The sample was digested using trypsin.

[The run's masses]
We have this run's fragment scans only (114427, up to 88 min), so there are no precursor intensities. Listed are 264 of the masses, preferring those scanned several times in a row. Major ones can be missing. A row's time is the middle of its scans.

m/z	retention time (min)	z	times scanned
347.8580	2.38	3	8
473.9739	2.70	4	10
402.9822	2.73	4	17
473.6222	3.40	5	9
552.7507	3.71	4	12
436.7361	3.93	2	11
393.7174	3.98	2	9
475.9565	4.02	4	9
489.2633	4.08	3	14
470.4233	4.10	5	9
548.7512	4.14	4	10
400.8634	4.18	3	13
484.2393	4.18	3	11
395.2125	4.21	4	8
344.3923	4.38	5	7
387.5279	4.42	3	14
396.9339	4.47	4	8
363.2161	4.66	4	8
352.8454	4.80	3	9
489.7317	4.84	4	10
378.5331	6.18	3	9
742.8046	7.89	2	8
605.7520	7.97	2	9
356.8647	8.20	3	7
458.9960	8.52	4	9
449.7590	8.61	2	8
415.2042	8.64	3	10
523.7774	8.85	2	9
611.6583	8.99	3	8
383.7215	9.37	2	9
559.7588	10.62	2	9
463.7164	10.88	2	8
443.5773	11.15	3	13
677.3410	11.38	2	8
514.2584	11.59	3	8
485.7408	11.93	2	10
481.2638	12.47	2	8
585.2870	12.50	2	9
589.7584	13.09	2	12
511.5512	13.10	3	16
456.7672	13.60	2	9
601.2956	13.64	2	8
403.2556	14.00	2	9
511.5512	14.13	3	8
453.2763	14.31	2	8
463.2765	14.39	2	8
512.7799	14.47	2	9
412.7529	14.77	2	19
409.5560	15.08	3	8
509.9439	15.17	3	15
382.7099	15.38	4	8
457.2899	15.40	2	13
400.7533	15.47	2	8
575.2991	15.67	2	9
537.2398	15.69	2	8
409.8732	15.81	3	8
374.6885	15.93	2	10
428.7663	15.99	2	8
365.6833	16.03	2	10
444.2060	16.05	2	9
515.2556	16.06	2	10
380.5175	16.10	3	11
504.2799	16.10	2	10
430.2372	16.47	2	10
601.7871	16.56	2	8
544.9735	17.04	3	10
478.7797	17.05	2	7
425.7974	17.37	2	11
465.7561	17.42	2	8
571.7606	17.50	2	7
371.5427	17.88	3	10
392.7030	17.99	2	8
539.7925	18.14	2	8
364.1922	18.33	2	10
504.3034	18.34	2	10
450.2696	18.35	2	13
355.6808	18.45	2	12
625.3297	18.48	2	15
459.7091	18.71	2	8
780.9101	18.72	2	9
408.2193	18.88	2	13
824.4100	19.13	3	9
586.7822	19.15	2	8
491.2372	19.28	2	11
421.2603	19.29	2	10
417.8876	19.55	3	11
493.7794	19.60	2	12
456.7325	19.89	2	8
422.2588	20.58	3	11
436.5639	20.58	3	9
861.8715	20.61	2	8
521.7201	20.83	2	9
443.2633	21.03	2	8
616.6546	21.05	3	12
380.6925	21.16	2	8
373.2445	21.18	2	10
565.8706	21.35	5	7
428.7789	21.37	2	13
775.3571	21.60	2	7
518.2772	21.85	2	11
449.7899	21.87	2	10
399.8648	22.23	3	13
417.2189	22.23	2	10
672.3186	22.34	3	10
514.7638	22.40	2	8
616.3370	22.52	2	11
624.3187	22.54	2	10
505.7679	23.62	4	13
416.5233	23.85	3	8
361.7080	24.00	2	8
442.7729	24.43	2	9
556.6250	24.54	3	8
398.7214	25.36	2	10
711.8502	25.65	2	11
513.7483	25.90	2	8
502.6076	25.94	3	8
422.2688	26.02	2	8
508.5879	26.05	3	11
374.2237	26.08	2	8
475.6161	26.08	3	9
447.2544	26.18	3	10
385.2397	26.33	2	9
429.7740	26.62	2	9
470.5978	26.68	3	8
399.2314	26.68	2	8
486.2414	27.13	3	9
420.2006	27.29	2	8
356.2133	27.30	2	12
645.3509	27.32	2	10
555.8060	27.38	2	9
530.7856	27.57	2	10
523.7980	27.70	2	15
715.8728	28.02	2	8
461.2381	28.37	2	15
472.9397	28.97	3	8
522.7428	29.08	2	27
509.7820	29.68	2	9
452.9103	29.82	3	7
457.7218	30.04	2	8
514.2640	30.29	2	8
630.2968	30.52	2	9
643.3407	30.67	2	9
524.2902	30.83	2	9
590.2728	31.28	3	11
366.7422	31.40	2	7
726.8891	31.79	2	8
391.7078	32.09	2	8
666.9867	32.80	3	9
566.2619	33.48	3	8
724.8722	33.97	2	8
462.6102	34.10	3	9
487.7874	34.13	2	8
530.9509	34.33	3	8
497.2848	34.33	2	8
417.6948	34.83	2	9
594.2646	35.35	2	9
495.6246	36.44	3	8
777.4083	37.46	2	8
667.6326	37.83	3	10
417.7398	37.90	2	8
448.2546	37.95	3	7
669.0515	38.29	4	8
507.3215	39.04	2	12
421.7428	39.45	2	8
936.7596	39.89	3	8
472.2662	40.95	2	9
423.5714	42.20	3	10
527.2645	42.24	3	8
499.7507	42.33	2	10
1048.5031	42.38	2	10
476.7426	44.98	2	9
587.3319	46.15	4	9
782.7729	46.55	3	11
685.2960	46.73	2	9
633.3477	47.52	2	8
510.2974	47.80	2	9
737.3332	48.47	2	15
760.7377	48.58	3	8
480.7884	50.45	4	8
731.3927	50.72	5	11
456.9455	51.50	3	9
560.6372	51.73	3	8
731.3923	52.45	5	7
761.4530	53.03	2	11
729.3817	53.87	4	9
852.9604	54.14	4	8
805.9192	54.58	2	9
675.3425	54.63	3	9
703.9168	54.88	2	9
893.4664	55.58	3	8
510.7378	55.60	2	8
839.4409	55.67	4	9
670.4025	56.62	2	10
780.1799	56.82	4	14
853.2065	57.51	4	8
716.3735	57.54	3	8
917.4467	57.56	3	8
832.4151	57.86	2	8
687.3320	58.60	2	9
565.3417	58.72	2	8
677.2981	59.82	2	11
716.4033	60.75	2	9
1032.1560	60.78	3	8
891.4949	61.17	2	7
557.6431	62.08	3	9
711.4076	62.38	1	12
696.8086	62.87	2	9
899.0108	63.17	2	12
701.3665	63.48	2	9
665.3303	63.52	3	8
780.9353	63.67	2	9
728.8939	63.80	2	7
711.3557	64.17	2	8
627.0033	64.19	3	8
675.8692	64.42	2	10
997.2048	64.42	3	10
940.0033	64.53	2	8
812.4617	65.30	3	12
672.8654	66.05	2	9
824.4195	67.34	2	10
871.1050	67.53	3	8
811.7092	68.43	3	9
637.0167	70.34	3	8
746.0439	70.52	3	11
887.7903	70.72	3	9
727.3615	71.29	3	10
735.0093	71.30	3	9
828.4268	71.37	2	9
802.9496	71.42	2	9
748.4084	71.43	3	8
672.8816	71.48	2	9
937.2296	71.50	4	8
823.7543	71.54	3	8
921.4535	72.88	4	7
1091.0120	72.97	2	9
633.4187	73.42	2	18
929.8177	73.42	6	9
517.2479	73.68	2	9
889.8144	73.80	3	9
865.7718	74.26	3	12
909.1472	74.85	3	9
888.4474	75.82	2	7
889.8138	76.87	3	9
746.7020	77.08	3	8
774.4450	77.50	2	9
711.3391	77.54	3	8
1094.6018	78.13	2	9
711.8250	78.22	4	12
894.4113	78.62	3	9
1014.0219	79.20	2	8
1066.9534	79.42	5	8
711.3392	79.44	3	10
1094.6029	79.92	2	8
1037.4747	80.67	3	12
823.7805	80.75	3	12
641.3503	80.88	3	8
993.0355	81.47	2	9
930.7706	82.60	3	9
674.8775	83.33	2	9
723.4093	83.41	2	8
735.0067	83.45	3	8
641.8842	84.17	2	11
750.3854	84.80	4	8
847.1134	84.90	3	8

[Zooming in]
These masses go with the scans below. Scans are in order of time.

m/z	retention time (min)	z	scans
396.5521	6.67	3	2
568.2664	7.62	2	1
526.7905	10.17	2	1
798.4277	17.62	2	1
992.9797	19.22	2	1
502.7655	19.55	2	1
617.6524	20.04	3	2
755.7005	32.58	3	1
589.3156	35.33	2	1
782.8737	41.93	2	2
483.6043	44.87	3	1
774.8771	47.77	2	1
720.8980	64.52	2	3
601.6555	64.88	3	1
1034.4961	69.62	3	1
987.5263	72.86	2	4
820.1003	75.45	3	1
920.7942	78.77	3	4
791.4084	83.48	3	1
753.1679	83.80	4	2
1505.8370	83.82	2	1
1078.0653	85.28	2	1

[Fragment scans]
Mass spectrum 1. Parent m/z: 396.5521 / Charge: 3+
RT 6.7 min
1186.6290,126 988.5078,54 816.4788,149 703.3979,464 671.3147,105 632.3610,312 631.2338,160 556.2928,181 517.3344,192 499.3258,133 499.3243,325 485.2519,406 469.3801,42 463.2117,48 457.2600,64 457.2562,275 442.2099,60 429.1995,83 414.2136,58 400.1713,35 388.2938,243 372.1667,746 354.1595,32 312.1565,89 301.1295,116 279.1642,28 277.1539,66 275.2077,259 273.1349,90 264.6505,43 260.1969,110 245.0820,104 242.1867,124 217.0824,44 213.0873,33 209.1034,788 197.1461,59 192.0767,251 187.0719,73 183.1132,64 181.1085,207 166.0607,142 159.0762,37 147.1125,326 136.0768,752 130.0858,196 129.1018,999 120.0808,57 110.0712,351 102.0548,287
Peptide: AHYLADELKK
Est. probability: 0.99
Interpreted peaks:
| m/z | ion |
|---|---|
| 147.1125 | y1 |
| 275.2077 | y2 |
| 388.2938 | y3 |
| 517.3344 | y4 |
| 632.3610 | y5 |
| 703.3979 | y6 |
| 816.4788 | y7 |
| 209.1034 | b2 |
| 372.1667 | b3 |
| 485.2519 | b4 |
| 556.2928 | b5 |
| 671.3147 | b6 |
| 129.1018 | y1-H2O |
| 130.0858 | y1-NH3 |
| 499.3243 | y4-H2O |
| 354.1595 | b3-H2O |
| 181.1085 | a2 |
| 457.2562 | a4 |
| 159.0762 | internal AD-CO |
| 187.0719 | internal AD |
| 242.1867 | internal LK |
| 273.1349 | internal HY-CO |
| 277.1539 | internal YL |
| 301.1295 | internal HY |
| 414.2136 | internal HYL |
| 429.1995 | internal LADE |
| 102.0548 | imm E |
| 110.0712 | imm H |
| 136.0768 | imm Y |

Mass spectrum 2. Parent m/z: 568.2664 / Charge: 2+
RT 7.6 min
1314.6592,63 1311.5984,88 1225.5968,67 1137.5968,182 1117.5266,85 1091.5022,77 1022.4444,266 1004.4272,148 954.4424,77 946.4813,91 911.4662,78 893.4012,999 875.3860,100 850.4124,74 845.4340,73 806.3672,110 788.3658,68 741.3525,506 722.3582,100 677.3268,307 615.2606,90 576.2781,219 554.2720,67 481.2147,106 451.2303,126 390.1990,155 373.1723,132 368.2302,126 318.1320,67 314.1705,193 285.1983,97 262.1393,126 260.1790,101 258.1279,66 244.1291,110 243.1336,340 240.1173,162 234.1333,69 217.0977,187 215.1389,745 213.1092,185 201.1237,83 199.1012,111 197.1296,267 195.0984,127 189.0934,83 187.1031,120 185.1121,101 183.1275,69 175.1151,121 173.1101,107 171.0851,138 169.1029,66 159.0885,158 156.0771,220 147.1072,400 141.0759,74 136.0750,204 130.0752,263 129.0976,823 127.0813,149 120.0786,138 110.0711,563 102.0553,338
Peptide: LESETWQDK
Est. probability: 0.99
Interpreted peaks:
| m/z | ion |
|---|---|
| 262.1393 | y2 |
| 390.1990 | y3 |
| 576.2781 | y4 |
| 677.3268 | y5 |
| 806.3672 | y6 |
| 893.4012 | y7 |
| 1022.4444 | y8 |
| 243.1336 | b2 |
| 244.1291 | y2-H2O |
| 373.1723 | y3-NH3 |
| 788.3658 | y6-H2O |
| 875.3860 | y7-H2O |
| 1004.4272 | y8-H2O |
| 215.1389 | a2 |
| 318.1320 | internal SET |
| 102.0553 | imm E |

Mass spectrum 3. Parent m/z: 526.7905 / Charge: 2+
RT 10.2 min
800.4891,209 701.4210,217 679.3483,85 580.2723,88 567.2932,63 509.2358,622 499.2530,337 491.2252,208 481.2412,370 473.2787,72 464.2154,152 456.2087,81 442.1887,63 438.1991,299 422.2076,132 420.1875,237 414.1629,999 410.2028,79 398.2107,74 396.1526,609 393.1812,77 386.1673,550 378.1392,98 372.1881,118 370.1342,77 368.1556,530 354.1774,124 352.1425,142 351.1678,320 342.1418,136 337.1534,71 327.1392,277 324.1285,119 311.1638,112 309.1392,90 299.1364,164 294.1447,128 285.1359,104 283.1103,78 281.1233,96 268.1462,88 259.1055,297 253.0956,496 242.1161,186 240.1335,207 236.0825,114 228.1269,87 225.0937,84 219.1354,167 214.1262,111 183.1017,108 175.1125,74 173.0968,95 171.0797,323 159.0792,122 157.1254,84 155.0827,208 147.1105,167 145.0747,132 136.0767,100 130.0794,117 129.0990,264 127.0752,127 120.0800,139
Peptide: DHVVEVNLK
Est. probability: 0.90
Interpreted peaks:
| m/z | ion |
|---|---|
| 147.1105 | y1 |
| 701.4210 | y6 |
| 800.4891 | y7 |
| 253.0956 | b2 |
| 580.2723 | b5 |
| 679.3483 | b6 |

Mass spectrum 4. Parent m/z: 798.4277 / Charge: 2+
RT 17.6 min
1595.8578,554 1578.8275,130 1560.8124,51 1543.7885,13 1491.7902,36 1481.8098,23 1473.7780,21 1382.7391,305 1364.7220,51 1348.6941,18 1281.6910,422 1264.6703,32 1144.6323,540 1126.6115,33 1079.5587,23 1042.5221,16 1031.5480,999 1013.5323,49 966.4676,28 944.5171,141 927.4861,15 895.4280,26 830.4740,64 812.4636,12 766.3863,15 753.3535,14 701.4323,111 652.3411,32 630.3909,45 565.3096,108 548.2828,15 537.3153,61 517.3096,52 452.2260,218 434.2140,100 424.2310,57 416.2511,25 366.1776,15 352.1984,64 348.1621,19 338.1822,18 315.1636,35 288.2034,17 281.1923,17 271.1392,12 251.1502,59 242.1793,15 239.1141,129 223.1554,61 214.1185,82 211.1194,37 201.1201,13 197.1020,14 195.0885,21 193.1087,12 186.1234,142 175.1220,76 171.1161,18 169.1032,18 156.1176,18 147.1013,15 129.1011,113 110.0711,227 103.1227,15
Peptide: NVTHISNEALTQIR
Est. probability: 0.99
Interpreted peaks:
| m/z | ion |
|---|---|
| 175.1220 | y1 |
| 288.2034 | y2 |
| 517.3096 | y4 |
| 630.3909 | y5 |
| 701.4323 | y6 |
| 830.4740 | y7 |
| 944.5171 | y8 |
| 1031.5480 | y9 |
| 1144.6323 | y10 |
| 1281.6910 | y11 |
| 1382.7391 | y12 |
| 1481.8098 | y13 |
| 214.1185 | b2 |
| 315.1636 | b3 |
| 452.2260 | b4 |
| 565.3096 | b5 |
| 652.3411 | b6 |
| 766.3863 | b7 |
| 895.4280 | b8 |
| 966.4676 | b9 |
| 1079.5587 | b10 |
| 812.4636 | y7-H2O |
| 927.4861 | y8-NH3 |
| 1013.5323 | y9-H2O |
| 1264.6703 | y11-NH3 |
| 1364.7220 | y12-H2O |
| 434.2140 | b4-H2O |
| 548.2828 | b5-NH3 |
| 186.1234 | a2 |
| 424.2310 | a4 |
| 537.3153 | a5 |
| 1595.8578 | p |
| 211.1194 | internal TH-CO |
| 223.1554 | internal HI-CO |
| 239.1141 | internal TH |
| 251.1502 | internal HI |
| 338.1822 | internal VTH |
| 352.1984 | internal THI |
| 110.0711 | imm H |

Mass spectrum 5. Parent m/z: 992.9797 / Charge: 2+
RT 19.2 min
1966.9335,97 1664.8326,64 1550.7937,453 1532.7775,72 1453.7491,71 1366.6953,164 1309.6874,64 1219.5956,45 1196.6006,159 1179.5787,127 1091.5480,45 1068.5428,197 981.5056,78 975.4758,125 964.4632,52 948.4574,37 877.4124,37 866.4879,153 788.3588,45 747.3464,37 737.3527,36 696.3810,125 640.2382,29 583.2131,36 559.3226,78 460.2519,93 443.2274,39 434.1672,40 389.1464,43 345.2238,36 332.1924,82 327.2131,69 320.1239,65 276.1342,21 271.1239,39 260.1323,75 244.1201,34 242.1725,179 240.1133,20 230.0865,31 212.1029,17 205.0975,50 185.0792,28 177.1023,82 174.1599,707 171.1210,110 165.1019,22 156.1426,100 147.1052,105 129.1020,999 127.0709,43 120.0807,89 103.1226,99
Peptide: GFDNPSGLQSN[Deamidated]GLHVQGQK as its M+1 isotope
Est. probability: 0.90
Interpreted peaks:
| m/z | ion |
|---|---|
| 332.1924 | y3 |
| 460.2519 | y4 |
| 559.3226 | y5 |
| 696.3810 | y6 |
| 866.4879 | y8 |
| 981.5056 | y9 |
| 1068.5428 | y10 |
| 1196.6006 | y11 |
| 1309.6874 | y12 |
| 1366.6953 | y13 |
| 1453.7491 | y14 |
| 1550.7937 | y15 |
| 1664.8326 | y16 |
| 205.0975 | b2 |
| 320.1239 | b3 |
| 434.1672 | b4 |
| 788.3588 | b8 |
| 129.1020 | y1-H2O |
| 443.2274 | y4-NH3 |
| 1179.5787 | y11-NH3 |
| 1532.7775 | y15-H2O |
| 177.1023 | a2 |
| 212.1029 | internal NP |
| 120.0807 | imm F |

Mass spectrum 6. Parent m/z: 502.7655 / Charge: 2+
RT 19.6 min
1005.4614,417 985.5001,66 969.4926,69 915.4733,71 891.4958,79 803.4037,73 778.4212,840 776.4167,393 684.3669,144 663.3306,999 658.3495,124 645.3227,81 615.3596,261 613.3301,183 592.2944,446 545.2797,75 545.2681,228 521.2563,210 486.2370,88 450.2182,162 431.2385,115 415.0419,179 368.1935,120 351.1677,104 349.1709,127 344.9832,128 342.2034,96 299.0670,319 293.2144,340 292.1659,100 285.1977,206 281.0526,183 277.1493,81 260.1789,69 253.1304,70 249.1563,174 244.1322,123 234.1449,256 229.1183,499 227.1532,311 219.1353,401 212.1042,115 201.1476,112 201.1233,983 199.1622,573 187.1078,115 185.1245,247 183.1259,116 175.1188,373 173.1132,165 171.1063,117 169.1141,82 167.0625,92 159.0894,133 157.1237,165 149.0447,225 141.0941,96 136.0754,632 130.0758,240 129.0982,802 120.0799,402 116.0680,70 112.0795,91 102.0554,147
Peptide: DLIAAATDSK
Est. probability: 0.99
Interpreted peaks:
| m/z | ion |
|---|---|
| 234.1449 | y2 |
| 349.1709 | y3 |
| 450.2182 | y4 |
| 521.2563 | y5 |
| 592.2944 | y6 |
| 663.3306 | y7 |
| 776.4167 | y8 |
| 229.1183 | b2 |
| 342.2034 | b3 |
| 645.3227 | y7-H2O |
| 201.1233 | a2 |

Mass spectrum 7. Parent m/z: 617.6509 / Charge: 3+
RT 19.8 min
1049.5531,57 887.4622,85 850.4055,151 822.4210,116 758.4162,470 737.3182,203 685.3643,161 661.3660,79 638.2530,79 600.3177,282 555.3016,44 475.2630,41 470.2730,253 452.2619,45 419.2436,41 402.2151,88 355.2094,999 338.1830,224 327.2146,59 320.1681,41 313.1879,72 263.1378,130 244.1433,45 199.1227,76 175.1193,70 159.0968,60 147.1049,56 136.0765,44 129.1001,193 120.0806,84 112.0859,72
Peptide: NEHEQVLIEPSVNSVR as its M+1 isotope
Est. probability: 0.99
Interpreted peaks:
| m/z | ion |
|---|---|
| 175.1193 | y1 |
| 475.2630 | y4 |
| 661.3660 | y6 |
| 758.4162 | y7 |
| 887.4622 | y8 |
| 638.2530 | b5 |
| 737.3182 | b6 |
| 850.4055 | b7 |
| 112.0859 | imm R-NH3 |

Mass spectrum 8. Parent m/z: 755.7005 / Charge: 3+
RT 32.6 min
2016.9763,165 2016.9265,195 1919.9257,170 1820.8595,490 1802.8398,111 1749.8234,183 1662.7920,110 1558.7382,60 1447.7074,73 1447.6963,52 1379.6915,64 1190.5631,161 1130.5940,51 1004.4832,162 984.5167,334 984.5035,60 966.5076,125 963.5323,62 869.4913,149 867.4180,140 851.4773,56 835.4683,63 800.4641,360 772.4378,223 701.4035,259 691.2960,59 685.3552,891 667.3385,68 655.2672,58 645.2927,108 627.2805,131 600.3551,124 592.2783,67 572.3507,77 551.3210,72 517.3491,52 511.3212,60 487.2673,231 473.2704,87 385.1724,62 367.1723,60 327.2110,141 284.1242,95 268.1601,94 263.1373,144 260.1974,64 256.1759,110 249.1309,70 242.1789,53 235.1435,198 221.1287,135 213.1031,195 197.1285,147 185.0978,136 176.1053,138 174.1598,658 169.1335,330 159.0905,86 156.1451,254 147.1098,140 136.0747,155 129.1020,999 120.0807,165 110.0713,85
Peptide: FTPVASSQGSIWHNSDYQIK
Est. probability: 0.99
Interpreted peaks:
| m/z | ion |
|---|---|
| 260.1974 | y2 |
| 551.3210 | y4 |
| 867.4180 | y7 |
| 1004.4832 | y8 |
| 1190.5631 | y9 |
| 1447.6963 | y12 |
| 1662.7920 | y14 |
| 1749.8234 | y15 |
| 1820.8595 | y16 |
| 1919.9257 | y17 |
| 2016.9763 | y18 |
| 129.1020 | y1-H2O |
| 1558.7382 | y13-NH3 |
| 1802.8398 | y16-H2O |
| 221.1287 | a2 |
| 110.0713 | imm H |
| 120.0807 | imm F |
| 136.0747 | imm Y |
| 159.0905 | imm W |

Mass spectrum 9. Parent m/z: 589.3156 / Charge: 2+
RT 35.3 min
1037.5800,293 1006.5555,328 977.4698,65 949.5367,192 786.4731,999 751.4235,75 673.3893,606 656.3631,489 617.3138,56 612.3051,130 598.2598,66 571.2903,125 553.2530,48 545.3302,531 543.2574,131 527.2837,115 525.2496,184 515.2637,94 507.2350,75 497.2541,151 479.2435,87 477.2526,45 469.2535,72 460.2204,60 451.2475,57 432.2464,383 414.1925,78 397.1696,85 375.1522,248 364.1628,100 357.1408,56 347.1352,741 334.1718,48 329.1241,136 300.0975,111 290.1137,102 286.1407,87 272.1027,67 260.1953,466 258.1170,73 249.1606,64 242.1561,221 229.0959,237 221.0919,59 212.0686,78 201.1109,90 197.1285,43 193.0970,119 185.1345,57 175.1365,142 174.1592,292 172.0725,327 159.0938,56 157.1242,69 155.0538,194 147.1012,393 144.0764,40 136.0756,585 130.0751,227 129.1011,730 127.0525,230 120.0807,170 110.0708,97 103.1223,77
Peptide: GNGYIQLGDLK
Est. probability: 0.99
Interpreted peaks:
| m/z | ion |
|---|---|
| 260.1953 | y2 |
| 432.2464 | y4 |
| 545.3302 | y5 |
| 673.3893 | y6 |
| 786.4731 | y7 |
| 949.5367 | y8 |
| 1006.5555 | y9 |
| 172.0725 | b2 |
| 229.0959 | b3 |
| 129.1011 | y1-H2O |
| 656.3631 | y6-NH3 |
| 212.0686 | b3-NH3 |
| 144.0764 | a2 |
| 193.0970 | internal GY-CO |
| 221.0919 | internal GY |
| 286.1407 | internal LGD |
| 136.0756 | imm Y |

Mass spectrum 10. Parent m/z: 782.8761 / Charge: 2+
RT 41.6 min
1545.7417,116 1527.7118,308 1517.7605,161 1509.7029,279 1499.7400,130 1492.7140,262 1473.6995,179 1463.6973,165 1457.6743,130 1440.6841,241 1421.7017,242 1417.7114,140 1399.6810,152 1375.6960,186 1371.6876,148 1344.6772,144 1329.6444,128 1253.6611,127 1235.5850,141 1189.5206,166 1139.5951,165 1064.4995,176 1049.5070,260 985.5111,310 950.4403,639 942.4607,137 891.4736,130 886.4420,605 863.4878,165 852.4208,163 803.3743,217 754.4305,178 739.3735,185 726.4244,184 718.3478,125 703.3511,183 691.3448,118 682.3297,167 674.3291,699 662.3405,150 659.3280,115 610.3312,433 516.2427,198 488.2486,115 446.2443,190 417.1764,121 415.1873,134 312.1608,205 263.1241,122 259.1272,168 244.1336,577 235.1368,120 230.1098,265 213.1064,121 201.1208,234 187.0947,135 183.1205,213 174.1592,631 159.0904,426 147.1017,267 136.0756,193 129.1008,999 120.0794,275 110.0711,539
Peptide: VTEWVFEPSPAM[Oxidation]R
Est. probability: 0.99
Interpreted peaks:
| m/z | ion |
|---|---|
| 674.3291 | y6 |
| 803.3743 | y7 |
| 950.4403 | y8 |
| 1049.5070 | y9 |
| 1235.5850 | y10 |
| 201.1208 | b2 |
| 516.2427 | b4 |
| 610.3312 | y6-CH4SO |
| 739.3735 | y7-CH4SO |
| 886.4420 | y8-CH4SO |
| 985.5111 | y9-CH4SO |
| 488.2486 | a4 |
| 417.1764 | internal TEW |
| 120.0794 | imm F |
| 159.0904 | imm W |

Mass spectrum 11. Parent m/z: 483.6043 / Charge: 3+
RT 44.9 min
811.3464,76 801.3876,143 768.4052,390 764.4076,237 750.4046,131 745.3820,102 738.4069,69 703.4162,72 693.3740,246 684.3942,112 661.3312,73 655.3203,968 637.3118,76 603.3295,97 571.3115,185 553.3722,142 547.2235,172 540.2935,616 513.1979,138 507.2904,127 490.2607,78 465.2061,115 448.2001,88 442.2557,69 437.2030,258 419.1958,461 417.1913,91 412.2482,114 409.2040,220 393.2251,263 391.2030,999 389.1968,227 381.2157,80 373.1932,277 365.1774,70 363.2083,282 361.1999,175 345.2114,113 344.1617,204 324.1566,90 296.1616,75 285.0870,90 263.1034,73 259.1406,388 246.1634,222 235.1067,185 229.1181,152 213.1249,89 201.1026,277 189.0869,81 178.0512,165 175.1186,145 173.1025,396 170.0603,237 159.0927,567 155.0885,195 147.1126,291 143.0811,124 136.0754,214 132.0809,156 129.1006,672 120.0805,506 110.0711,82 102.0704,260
Peptide: KLAEELAWNFVK as its M+1 isotope
Est. probability: 0.80
Runners-up: anything else, 0.20
Interpreted peaks:
| m/z | ion |
|---|---|
| 147.1126 | y1 |
| 507.2904 | y4 |
| 693.3740 | y5 |
| 764.4076 | y6 |
| 571.3115 | b5 |
| 684.3942 | b6 |
| 129.1006 | y1-H2O |
| 490.2607 | y4-NH3 |
| 213.1249 | b4-NH3^2 |
| 738.4069 | b7-NH3 |
| 120.0805 | imm F |
| 159.0927 | imm W |

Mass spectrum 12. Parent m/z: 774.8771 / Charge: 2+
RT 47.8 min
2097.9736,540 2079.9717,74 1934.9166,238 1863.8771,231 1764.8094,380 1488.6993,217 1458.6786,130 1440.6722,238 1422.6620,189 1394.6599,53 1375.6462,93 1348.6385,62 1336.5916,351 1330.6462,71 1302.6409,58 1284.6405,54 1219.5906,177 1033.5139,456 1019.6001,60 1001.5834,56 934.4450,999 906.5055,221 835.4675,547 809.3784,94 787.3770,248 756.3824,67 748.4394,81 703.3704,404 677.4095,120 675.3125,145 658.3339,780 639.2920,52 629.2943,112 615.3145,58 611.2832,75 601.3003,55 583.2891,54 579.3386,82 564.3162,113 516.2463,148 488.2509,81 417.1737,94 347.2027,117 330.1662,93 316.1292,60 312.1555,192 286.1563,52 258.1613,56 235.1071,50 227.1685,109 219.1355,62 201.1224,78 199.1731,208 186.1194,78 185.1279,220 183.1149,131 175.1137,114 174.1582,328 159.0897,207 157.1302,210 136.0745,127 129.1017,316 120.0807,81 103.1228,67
Compared with scan 10, the neutral mass is about 16.00 Da lighter. The peaks in common include scan 10's b2 and b4. Shifted by that mass: that scan's y6 to 658.3339, y7 to 787.3770, y8 to 934.4450, y9 to 1033.5139, y10 to 1219.5906.
Peptide: VTEWVFEPSPAMR
Est. probability: 0.99
Interpreted peaks:
| m/z | ion |
|---|---|
| 658.3339 | y6 |
| 787.3770 | y7 |
| 934.4450 | y8 |
| 1033.5139 | y9 |
| 1219.5906 | y10 |
| 1348.6385 | y11 |
| 201.1224 | b2 |
| 330.1662 | b3 |
| 516.2463 | b4 |
| 615.3145 | b5 |
| 601.3003 | y10-H2O^2 |
| 183.1149 | b2-H2O |
| 312.1555 | b3-H2O |
| 488.2509 | a4 |
| 417.1737 | internal TEW |
| 120.0807 | imm F |
| 159.0897 | imm W |

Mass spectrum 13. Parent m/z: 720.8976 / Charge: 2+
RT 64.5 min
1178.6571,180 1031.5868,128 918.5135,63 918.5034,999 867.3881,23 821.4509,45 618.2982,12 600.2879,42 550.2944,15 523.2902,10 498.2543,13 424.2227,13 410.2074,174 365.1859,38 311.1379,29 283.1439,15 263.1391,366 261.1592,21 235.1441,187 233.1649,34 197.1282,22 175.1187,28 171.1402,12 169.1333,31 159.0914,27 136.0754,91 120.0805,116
Peptide: VYFLPVTAEFVR
Est. probability: 0.99
Interpreted peaks:
| m/z | ion |
|---|---|
| 175.1187 | y1 |
| 550.2944 | y4 |
| 821.4509 | y7 |
| 918.5034 | y8 |
| 1031.5868 | y9 |
| 1178.6571 | y10 |
| 263.1391 | b2 |
| 410.2074 | b3 |
| 523.2902 | b4 |
| 235.1441 | a2 |
| 169.1333 | internal PV-CO |
| 197.1282 | internal PV |
| 233.1649 | internal FL-CO |
| 261.1592 | internal FL |
| 283.1439 | internal YF-CO |
| 311.1379 | internal YF |
| 424.2227 | internal YFL |
| 498.2543 | internal PVTAE |
| 120.0805 | imm F |
| 136.0754 | imm Y |

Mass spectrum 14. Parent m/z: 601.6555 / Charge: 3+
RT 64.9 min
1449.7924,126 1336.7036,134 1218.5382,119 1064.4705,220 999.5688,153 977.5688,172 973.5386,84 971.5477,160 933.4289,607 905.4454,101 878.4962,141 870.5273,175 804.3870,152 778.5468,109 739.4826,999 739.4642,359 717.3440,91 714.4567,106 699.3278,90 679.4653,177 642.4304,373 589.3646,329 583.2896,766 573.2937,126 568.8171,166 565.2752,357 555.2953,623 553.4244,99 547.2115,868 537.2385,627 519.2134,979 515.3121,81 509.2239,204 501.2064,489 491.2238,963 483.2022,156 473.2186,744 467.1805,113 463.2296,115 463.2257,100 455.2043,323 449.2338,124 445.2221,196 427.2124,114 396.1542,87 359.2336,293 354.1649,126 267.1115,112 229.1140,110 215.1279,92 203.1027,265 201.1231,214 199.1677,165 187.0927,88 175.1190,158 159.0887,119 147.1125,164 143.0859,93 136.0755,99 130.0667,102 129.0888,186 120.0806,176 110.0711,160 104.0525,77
Peptide: EIE[Dehydrated]LAEHEMPGLIAIR
Est. probability: 0.45
Runners-up: E[Dehydrated]IELAEHEMPGLIAIR, 0.45; anything else, 0.10
These differ only in where the modification sits.
Interpreted peaks (top candidate):
| m/z | ion |
|---|---|
| 175.1190 | y1 |
| 359.2336 | y3 |
| 642.4304 | y6 |
| 739.4826 | y7 |
| 870.5273 | y8 |
| 999.5688 | y9 |
| 568.8171 | y10^2 |
| 1336.7036 | y12 |
| 1449.7924 | y13 |
| 354.1649 | b3 |
| 804.3870 | b7 |
| 933.4289 | b8 |
| 1064.4705 | b9 |
| 1218.5382 | b11 |
| 449.2338 | b4-H2O |
| 396.1542 | internal EHE |
| 104.0525 | imm M |
| 110.0711 | imm H |

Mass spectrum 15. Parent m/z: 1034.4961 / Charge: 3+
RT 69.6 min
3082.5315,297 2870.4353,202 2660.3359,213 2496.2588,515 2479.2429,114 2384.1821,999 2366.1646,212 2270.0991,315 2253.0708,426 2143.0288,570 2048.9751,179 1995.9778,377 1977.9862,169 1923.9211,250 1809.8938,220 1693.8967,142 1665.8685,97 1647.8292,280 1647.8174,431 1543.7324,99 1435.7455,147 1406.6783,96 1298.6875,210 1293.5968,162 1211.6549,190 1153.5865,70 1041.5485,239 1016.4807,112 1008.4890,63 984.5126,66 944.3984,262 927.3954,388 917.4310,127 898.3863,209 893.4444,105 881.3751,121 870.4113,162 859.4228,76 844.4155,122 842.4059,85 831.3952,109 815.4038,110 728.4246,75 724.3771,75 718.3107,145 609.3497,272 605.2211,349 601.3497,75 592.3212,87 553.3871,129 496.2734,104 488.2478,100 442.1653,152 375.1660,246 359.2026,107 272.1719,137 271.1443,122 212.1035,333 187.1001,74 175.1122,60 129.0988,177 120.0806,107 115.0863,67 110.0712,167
Peptide: DDPNYILQFANYPN[Deamidated]HSGLGLFDIHSPR
Est. probability: 0.85
Runners-up: DDPNYILQFAN[Deamidated]YPNHSGLGLFDIHSPR, 0.10
These differ only in where the modification sits.
Interpreted peaks (top candidate):
| m/z | ion |
|---|---|
| 272.1719 | y2 |
| 359.2026 | y3 |
| 609.3497 | y5 |
| 724.3771 | y6 |
| 984.5126 | y8 |
| 1041.5485 | y9 |
| 1211.6549 | y11 |
| 1298.6875 | y12 |
| 1435.7455 | y13 |
| 1647.8292 | y15 |
| 1995.9778 | y18 |
| 2143.0288 | y19 |
| 2384.1821 | y21 |
| 2660.3359 | y23 |
| 442.1653 | b4 |
| 605.2211 | b5 |
| 718.3107 | b6 |
| 831.3952 | b7 |
| 592.3212 | y5-NH3 |
| 815.4038 | y15-H2O^2 |
| 1977.9862 | y18-H2O |
| 2253.0708 | y20-H2O |
| 2366.1646 | y21-H2O |
| 2479.2429 | y22-H2O |
| 1406.6783 | b25-H2O^2 |
| 212.1035 | internal PN |
| 375.1660 | internal PNY |
| 488.2478 | internal PNYI |
| 110.0712 | imm H |
| 120.0806 | imm F |

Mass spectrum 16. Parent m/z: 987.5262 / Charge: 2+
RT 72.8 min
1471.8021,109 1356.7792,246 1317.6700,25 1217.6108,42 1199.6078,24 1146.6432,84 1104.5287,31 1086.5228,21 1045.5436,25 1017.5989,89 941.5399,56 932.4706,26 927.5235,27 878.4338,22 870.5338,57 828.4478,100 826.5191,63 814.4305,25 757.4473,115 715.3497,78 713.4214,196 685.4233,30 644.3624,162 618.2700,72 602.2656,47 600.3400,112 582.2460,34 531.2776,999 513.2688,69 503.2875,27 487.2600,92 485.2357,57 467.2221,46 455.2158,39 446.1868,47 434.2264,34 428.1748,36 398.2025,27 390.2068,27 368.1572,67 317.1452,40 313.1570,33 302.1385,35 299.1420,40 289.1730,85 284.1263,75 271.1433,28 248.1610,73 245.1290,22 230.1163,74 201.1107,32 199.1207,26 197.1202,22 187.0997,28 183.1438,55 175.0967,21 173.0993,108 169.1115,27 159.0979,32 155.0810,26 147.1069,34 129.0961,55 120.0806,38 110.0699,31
Peptide: TAGSSVDPIEFILIPGETK
Est. probability: 0.99
Interpreted peaks:
| m/z | ion |
|---|---|
| 248.1610 | y2 |
| 434.2264 | y4 |
| 531.2776 | y5 |
| 644.3624 | y6 |
| 757.4473 | y7 |
| 870.5338 | y8 |
| 1017.5989 | y9 |
| 1146.6432 | y10 |
| 1356.7792 | y12 |
| 1471.8021 | y13 |
| 230.1163 | b3 |
| 317.1452 | b4 |
| 618.2700 | b7 |
| 1104.5287 | b11 |
| 1217.6108 | b12 |
| 513.2688 | y5-H2O |
| 155.0810 | b2-H2O |
| 485.2357 | b6-H2O |
| 1086.5228 | b11-H2O |
| 1199.6078 | b12-H2O |
| 284.1263 | internal PGE |
| 455.2158 | internal DPIE |
| 487.2600 | internal PIEF |
| 503.2875 | internal IEFI |
| 600.3400 | internal PIEFI |
| 713.4214 | internal PIEFIL |
| 120.0806 | imm F |

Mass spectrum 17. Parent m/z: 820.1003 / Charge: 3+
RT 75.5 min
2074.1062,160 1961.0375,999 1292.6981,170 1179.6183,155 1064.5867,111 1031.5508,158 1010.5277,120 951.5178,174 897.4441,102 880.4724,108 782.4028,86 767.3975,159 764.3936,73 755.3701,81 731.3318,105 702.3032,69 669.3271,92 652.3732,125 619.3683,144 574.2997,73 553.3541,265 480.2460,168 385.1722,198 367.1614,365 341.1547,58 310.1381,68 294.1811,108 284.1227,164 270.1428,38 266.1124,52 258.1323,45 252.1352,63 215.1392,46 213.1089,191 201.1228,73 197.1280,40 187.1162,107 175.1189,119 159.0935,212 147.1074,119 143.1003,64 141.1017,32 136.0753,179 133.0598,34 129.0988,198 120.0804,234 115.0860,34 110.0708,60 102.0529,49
Peptide: DPATLPWGAEKIDIAIDSTGIFK
Est. probability: 0.99
Interpreted peaks:
| m/z | ion |
|---|---|
| 294.1811 | y2 |
| 652.3732 | y6 |
| 767.3975 | y7 |
| 880.4724 | y8 |
| 951.5178 | y9 |
| 1064.5867 | y10 |
| 1179.6183 | y11 |
| 1292.6981 | y12 |
| 1961.0375 | y18 |
| 2074.1062 | y19 |
| 284.1227 | b3 |
| 385.1722 | b4 |
| 266.1124 | b3-H2O |
| 367.1614 | b4-H2O |
| 480.2460 | b5-H2O |
| 197.1280 | internal TL-H2O |
| 215.1392 | internal TL |
| 252.1352 | internal PAT-H2O |
| 270.1428 | internal PAT |
| 120.0804 | imm F |
| 159.0935 | imm W |

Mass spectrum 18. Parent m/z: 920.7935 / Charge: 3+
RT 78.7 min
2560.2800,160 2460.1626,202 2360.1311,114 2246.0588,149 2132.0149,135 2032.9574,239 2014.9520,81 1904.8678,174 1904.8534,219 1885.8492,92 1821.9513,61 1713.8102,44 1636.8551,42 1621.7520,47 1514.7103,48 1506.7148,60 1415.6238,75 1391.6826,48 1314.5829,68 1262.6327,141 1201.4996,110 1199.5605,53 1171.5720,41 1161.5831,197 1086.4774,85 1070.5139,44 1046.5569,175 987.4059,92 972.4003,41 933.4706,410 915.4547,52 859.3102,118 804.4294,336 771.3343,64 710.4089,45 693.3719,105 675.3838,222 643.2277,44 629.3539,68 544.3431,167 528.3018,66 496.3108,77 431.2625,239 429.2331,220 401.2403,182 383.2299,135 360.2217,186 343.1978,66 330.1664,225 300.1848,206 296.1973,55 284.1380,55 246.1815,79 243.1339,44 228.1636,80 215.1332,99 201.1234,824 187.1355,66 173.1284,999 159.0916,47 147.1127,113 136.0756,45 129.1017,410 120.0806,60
Peptide: unknown

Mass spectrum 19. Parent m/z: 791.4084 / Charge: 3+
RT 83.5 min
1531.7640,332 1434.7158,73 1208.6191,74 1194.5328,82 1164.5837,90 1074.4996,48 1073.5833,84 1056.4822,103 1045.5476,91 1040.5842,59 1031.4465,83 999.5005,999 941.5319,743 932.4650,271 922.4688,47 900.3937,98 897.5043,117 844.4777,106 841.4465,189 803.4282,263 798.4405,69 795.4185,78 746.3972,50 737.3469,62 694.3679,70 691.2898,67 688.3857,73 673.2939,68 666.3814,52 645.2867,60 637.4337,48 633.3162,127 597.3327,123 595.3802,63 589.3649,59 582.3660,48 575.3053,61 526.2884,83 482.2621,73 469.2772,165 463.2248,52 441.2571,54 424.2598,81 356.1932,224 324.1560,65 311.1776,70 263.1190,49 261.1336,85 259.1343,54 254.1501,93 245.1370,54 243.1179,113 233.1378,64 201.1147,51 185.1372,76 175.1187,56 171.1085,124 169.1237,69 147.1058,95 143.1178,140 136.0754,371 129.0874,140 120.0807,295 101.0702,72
Peptide: SPVLEAPFPPEYLEGLTDELR
Est. probability: 0.99
Interpreted peaks:
| m/z | ion |
|---|---|
| 175.1187 | y1 |
| 633.3162 | y5 |
| 746.3972 | y6 |
| 803.4282 | y7 |
| 932.4650 | y8 |
| 1045.5476 | y9 |
| 1208.6191 | y10 |
| 1434.7158 | y12 |
| 1531.7640 | y13 |
| 526.2884 | b5 |
| 597.3327 | b6 |
| 694.3679 | b7 |
| 841.4465 | b8 |
| 1164.5837 | b11 |
| 666.3814 | a7 |
| 324.1560 | internal PPE |
| 120.0807 | imm F |
| 136.0754 | imm Y |

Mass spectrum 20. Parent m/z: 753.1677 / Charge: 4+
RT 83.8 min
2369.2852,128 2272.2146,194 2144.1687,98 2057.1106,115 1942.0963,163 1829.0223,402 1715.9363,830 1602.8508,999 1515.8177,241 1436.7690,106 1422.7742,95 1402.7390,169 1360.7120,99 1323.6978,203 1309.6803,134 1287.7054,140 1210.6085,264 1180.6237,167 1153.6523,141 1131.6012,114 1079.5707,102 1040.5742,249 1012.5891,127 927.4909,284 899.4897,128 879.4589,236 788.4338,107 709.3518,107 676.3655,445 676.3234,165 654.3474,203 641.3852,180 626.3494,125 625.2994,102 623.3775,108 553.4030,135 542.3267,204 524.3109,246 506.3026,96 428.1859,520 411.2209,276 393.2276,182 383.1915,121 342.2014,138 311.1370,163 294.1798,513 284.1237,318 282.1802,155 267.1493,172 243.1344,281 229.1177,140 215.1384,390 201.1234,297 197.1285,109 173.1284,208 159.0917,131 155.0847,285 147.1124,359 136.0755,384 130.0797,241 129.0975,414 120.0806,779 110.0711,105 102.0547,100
Peptide: ELVSLVPGASDLLISLDRPTGSLPGEVFK
Est. probability: 0.99
Interpreted peaks:
| m/z | ion |
|---|---|
| 147.1124 | y1 |
| 294.1798 | y2 |
| 197.1285 | y3^2 |
| 676.3655 | y6 |
| 1131.6012 | y11 |
| 1287.7054 | y12 |
| 1402.7390 | y13 |
| 1515.8177 | y14 |
| 1602.8508 | y15 |
| 1715.9363 | y16 |
| 1829.0223 | y17 |
| 1942.0963 | y18 |
| 2057.1106 | y19 |
| 2144.1687 | y20 |
| 2272.2146 | y22 |
| 2369.2852 | y23 |
| 243.1344 | b2 |
| 342.2014 | b3 |
| 542.3267 | b5 |
| 641.3852 | b6 |
| 411.2209 | b4-H2O |
| 524.3109 | b5-H2O |
| 623.3775 | b6-H2O |
| 102.0547 | a1 |
| 215.1384 | a2 |
| 173.1284 | internal SL-CO |
| 201.1234 | internal SL |
| 229.1177 | internal DL |
| 284.1237 | internal PGE |
| 383.1915 | internal PGEV |
| 120.0806 | imm F |

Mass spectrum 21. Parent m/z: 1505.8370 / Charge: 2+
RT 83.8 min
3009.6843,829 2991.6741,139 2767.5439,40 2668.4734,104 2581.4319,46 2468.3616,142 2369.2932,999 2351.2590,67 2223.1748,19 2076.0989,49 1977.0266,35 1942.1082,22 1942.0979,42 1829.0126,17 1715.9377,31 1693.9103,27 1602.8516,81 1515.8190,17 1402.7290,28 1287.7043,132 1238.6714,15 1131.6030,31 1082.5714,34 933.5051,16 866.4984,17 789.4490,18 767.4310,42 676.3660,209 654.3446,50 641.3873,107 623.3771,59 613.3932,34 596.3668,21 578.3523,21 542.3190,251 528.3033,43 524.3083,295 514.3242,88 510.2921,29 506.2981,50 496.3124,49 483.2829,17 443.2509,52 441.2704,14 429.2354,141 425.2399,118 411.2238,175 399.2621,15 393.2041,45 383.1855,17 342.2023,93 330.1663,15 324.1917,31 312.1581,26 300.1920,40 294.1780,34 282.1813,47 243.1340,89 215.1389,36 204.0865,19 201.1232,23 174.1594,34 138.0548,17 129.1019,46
Peptide: ELVSLVPGASDLLISLDRPTGSLPGEVFK as its M+1 isotope
Est. probability: 0.99
Interpreted peaks:
| m/z | ion |
|---|---|
| 294.1780 | y2 |
| 676.3660 | y6 |
| 789.4490 | y7 |
| 933.5051 | y9 |
| 1131.6030 | y11 |
| 1287.7043 | y12 |
| 1402.7290 | y13 |
| 1515.8190 | y14 |
| 1602.8516 | y15 |
| 1715.9377 | y16 |
| 1829.0126 | y17 |
| 1942.0979 | y18 |
| 2369.2932 | y23 |
| 2468.3616 | y24 |
| 2581.4319 | y25 |
| 2668.4734 | y26 |
| 2767.5439 | y27 |
| 243.1340 | b2 |
| 342.2023 | b3 |
| 429.2354 | b4 |
| 542.3190 | b5 |
| 641.3873 | b6 |
| 866.4984 | b9 |
| 129.1019 | y1-H2O |
| 2351.2590 | y23-H2O |
| 324.1917 | b3-H2O |
| 411.2238 | b4-H2O |
| 524.3083 | b5-H2O |
| 623.3771 | b6-H2O |
| 215.1389 | a2 |
| 514.3242 | a5 |
| 613.3932 | a6 |
| 201.1232 | internal SL |
| 282.1813 | internal LVS-H2O |
| 300.1920 | internal LVS |
| 399.2621 | internal VSLV |

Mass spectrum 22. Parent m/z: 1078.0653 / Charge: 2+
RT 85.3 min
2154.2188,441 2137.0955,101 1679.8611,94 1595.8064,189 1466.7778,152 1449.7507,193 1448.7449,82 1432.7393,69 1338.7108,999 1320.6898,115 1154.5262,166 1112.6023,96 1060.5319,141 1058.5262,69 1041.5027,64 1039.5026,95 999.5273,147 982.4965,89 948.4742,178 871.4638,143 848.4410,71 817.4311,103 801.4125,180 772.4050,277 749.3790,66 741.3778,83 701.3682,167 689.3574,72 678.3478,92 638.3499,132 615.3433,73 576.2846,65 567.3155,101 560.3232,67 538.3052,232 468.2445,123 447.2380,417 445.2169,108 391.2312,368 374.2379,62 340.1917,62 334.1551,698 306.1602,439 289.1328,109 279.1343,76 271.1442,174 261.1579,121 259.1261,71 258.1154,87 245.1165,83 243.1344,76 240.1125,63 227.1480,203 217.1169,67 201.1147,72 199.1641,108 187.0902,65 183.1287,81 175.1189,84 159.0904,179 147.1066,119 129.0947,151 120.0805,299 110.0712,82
Peptide: WFLLEQPEIQVAYFPFK
Est. probability: 0.99
Interpreted peaks:
| m/z | ion |
|---|---|
| 391.2312 | y3 |
| 538.3052 | y4 |
| 701.3682 | y5 |
| 772.4050 | y6 |
| 871.4638 | y7 |
| 999.5273 | y8 |
| 1112.6023 | y9 |
| 1338.7108 | y11 |
| 1466.7778 | y12 |
| 1595.8064 | y13 |
| 334.1551 | b2 |
| 447.2380 | b3 |
| 560.3232 | b4 |
| 689.3574 | b5 |
| 817.4311 | b6 |
| 982.4965 | y8-NH3 |
| 1320.6898 | y11-H2O |
| 1448.7449 | y12-H2O |
| 1449.7507 | y12-NH3 |
| 306.1602 | a2 |
| 243.1344 | internal LE |
| 261.1579 | internal FL |
| 468.2445 | internal LEQP |
| 567.3155 | internal PEIQV |
| 638.3499 | internal PEIQVA |
| 120.0805 | imm F |
| 159.0904 | imm W |

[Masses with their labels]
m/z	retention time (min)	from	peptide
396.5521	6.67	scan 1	AHYLADELKK
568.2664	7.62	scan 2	LESETWQDK
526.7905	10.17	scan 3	DHVVEVNLK
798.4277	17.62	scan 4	NVTHISNEALTQIR
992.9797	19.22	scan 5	GFDNPSGLQSN[Deamidated]GLHVQGQK as its M+1 isotope
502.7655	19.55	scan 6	DLIAAATDSK
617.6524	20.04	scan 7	NEHEQVLIEPSVNSVR as its M+1 isotope
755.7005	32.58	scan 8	FTPVASSQGSIWHNSDYQIK
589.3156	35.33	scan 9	GNGYIQLGDLK
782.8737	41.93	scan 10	VTEWVFEPSPAM[Oxidation]R
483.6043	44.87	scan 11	KLAEELAWNFVK as its M+1 isotope (uncertain)
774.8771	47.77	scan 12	VTEWVFEPSPAMR
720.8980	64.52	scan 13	VYFLPVTAEFVR
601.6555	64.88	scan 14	EIE[Dehydrated]LAEHEMPGLIAIR (site uncertain)
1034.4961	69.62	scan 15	DDPNYILQFANYPN[Deamidated]HSGLGLFDIHSPR (site uncertain)
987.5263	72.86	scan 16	TAGSSVDPIEFILIPGETK
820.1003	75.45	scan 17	DPATLPWGAEKIDIAIDSTGIFK
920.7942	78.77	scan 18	not assigned
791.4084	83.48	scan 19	SPVLEAPFPPEYLEGLTDELR
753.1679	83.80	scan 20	ELVSLVPGASDLLISLDRPTGSLPGEVFK
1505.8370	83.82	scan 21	ELVSLVPGASDLLISLDRPTGSLPGEVFK as its M+1 isotope
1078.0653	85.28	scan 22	WFLLEQPEIQVAYFPFK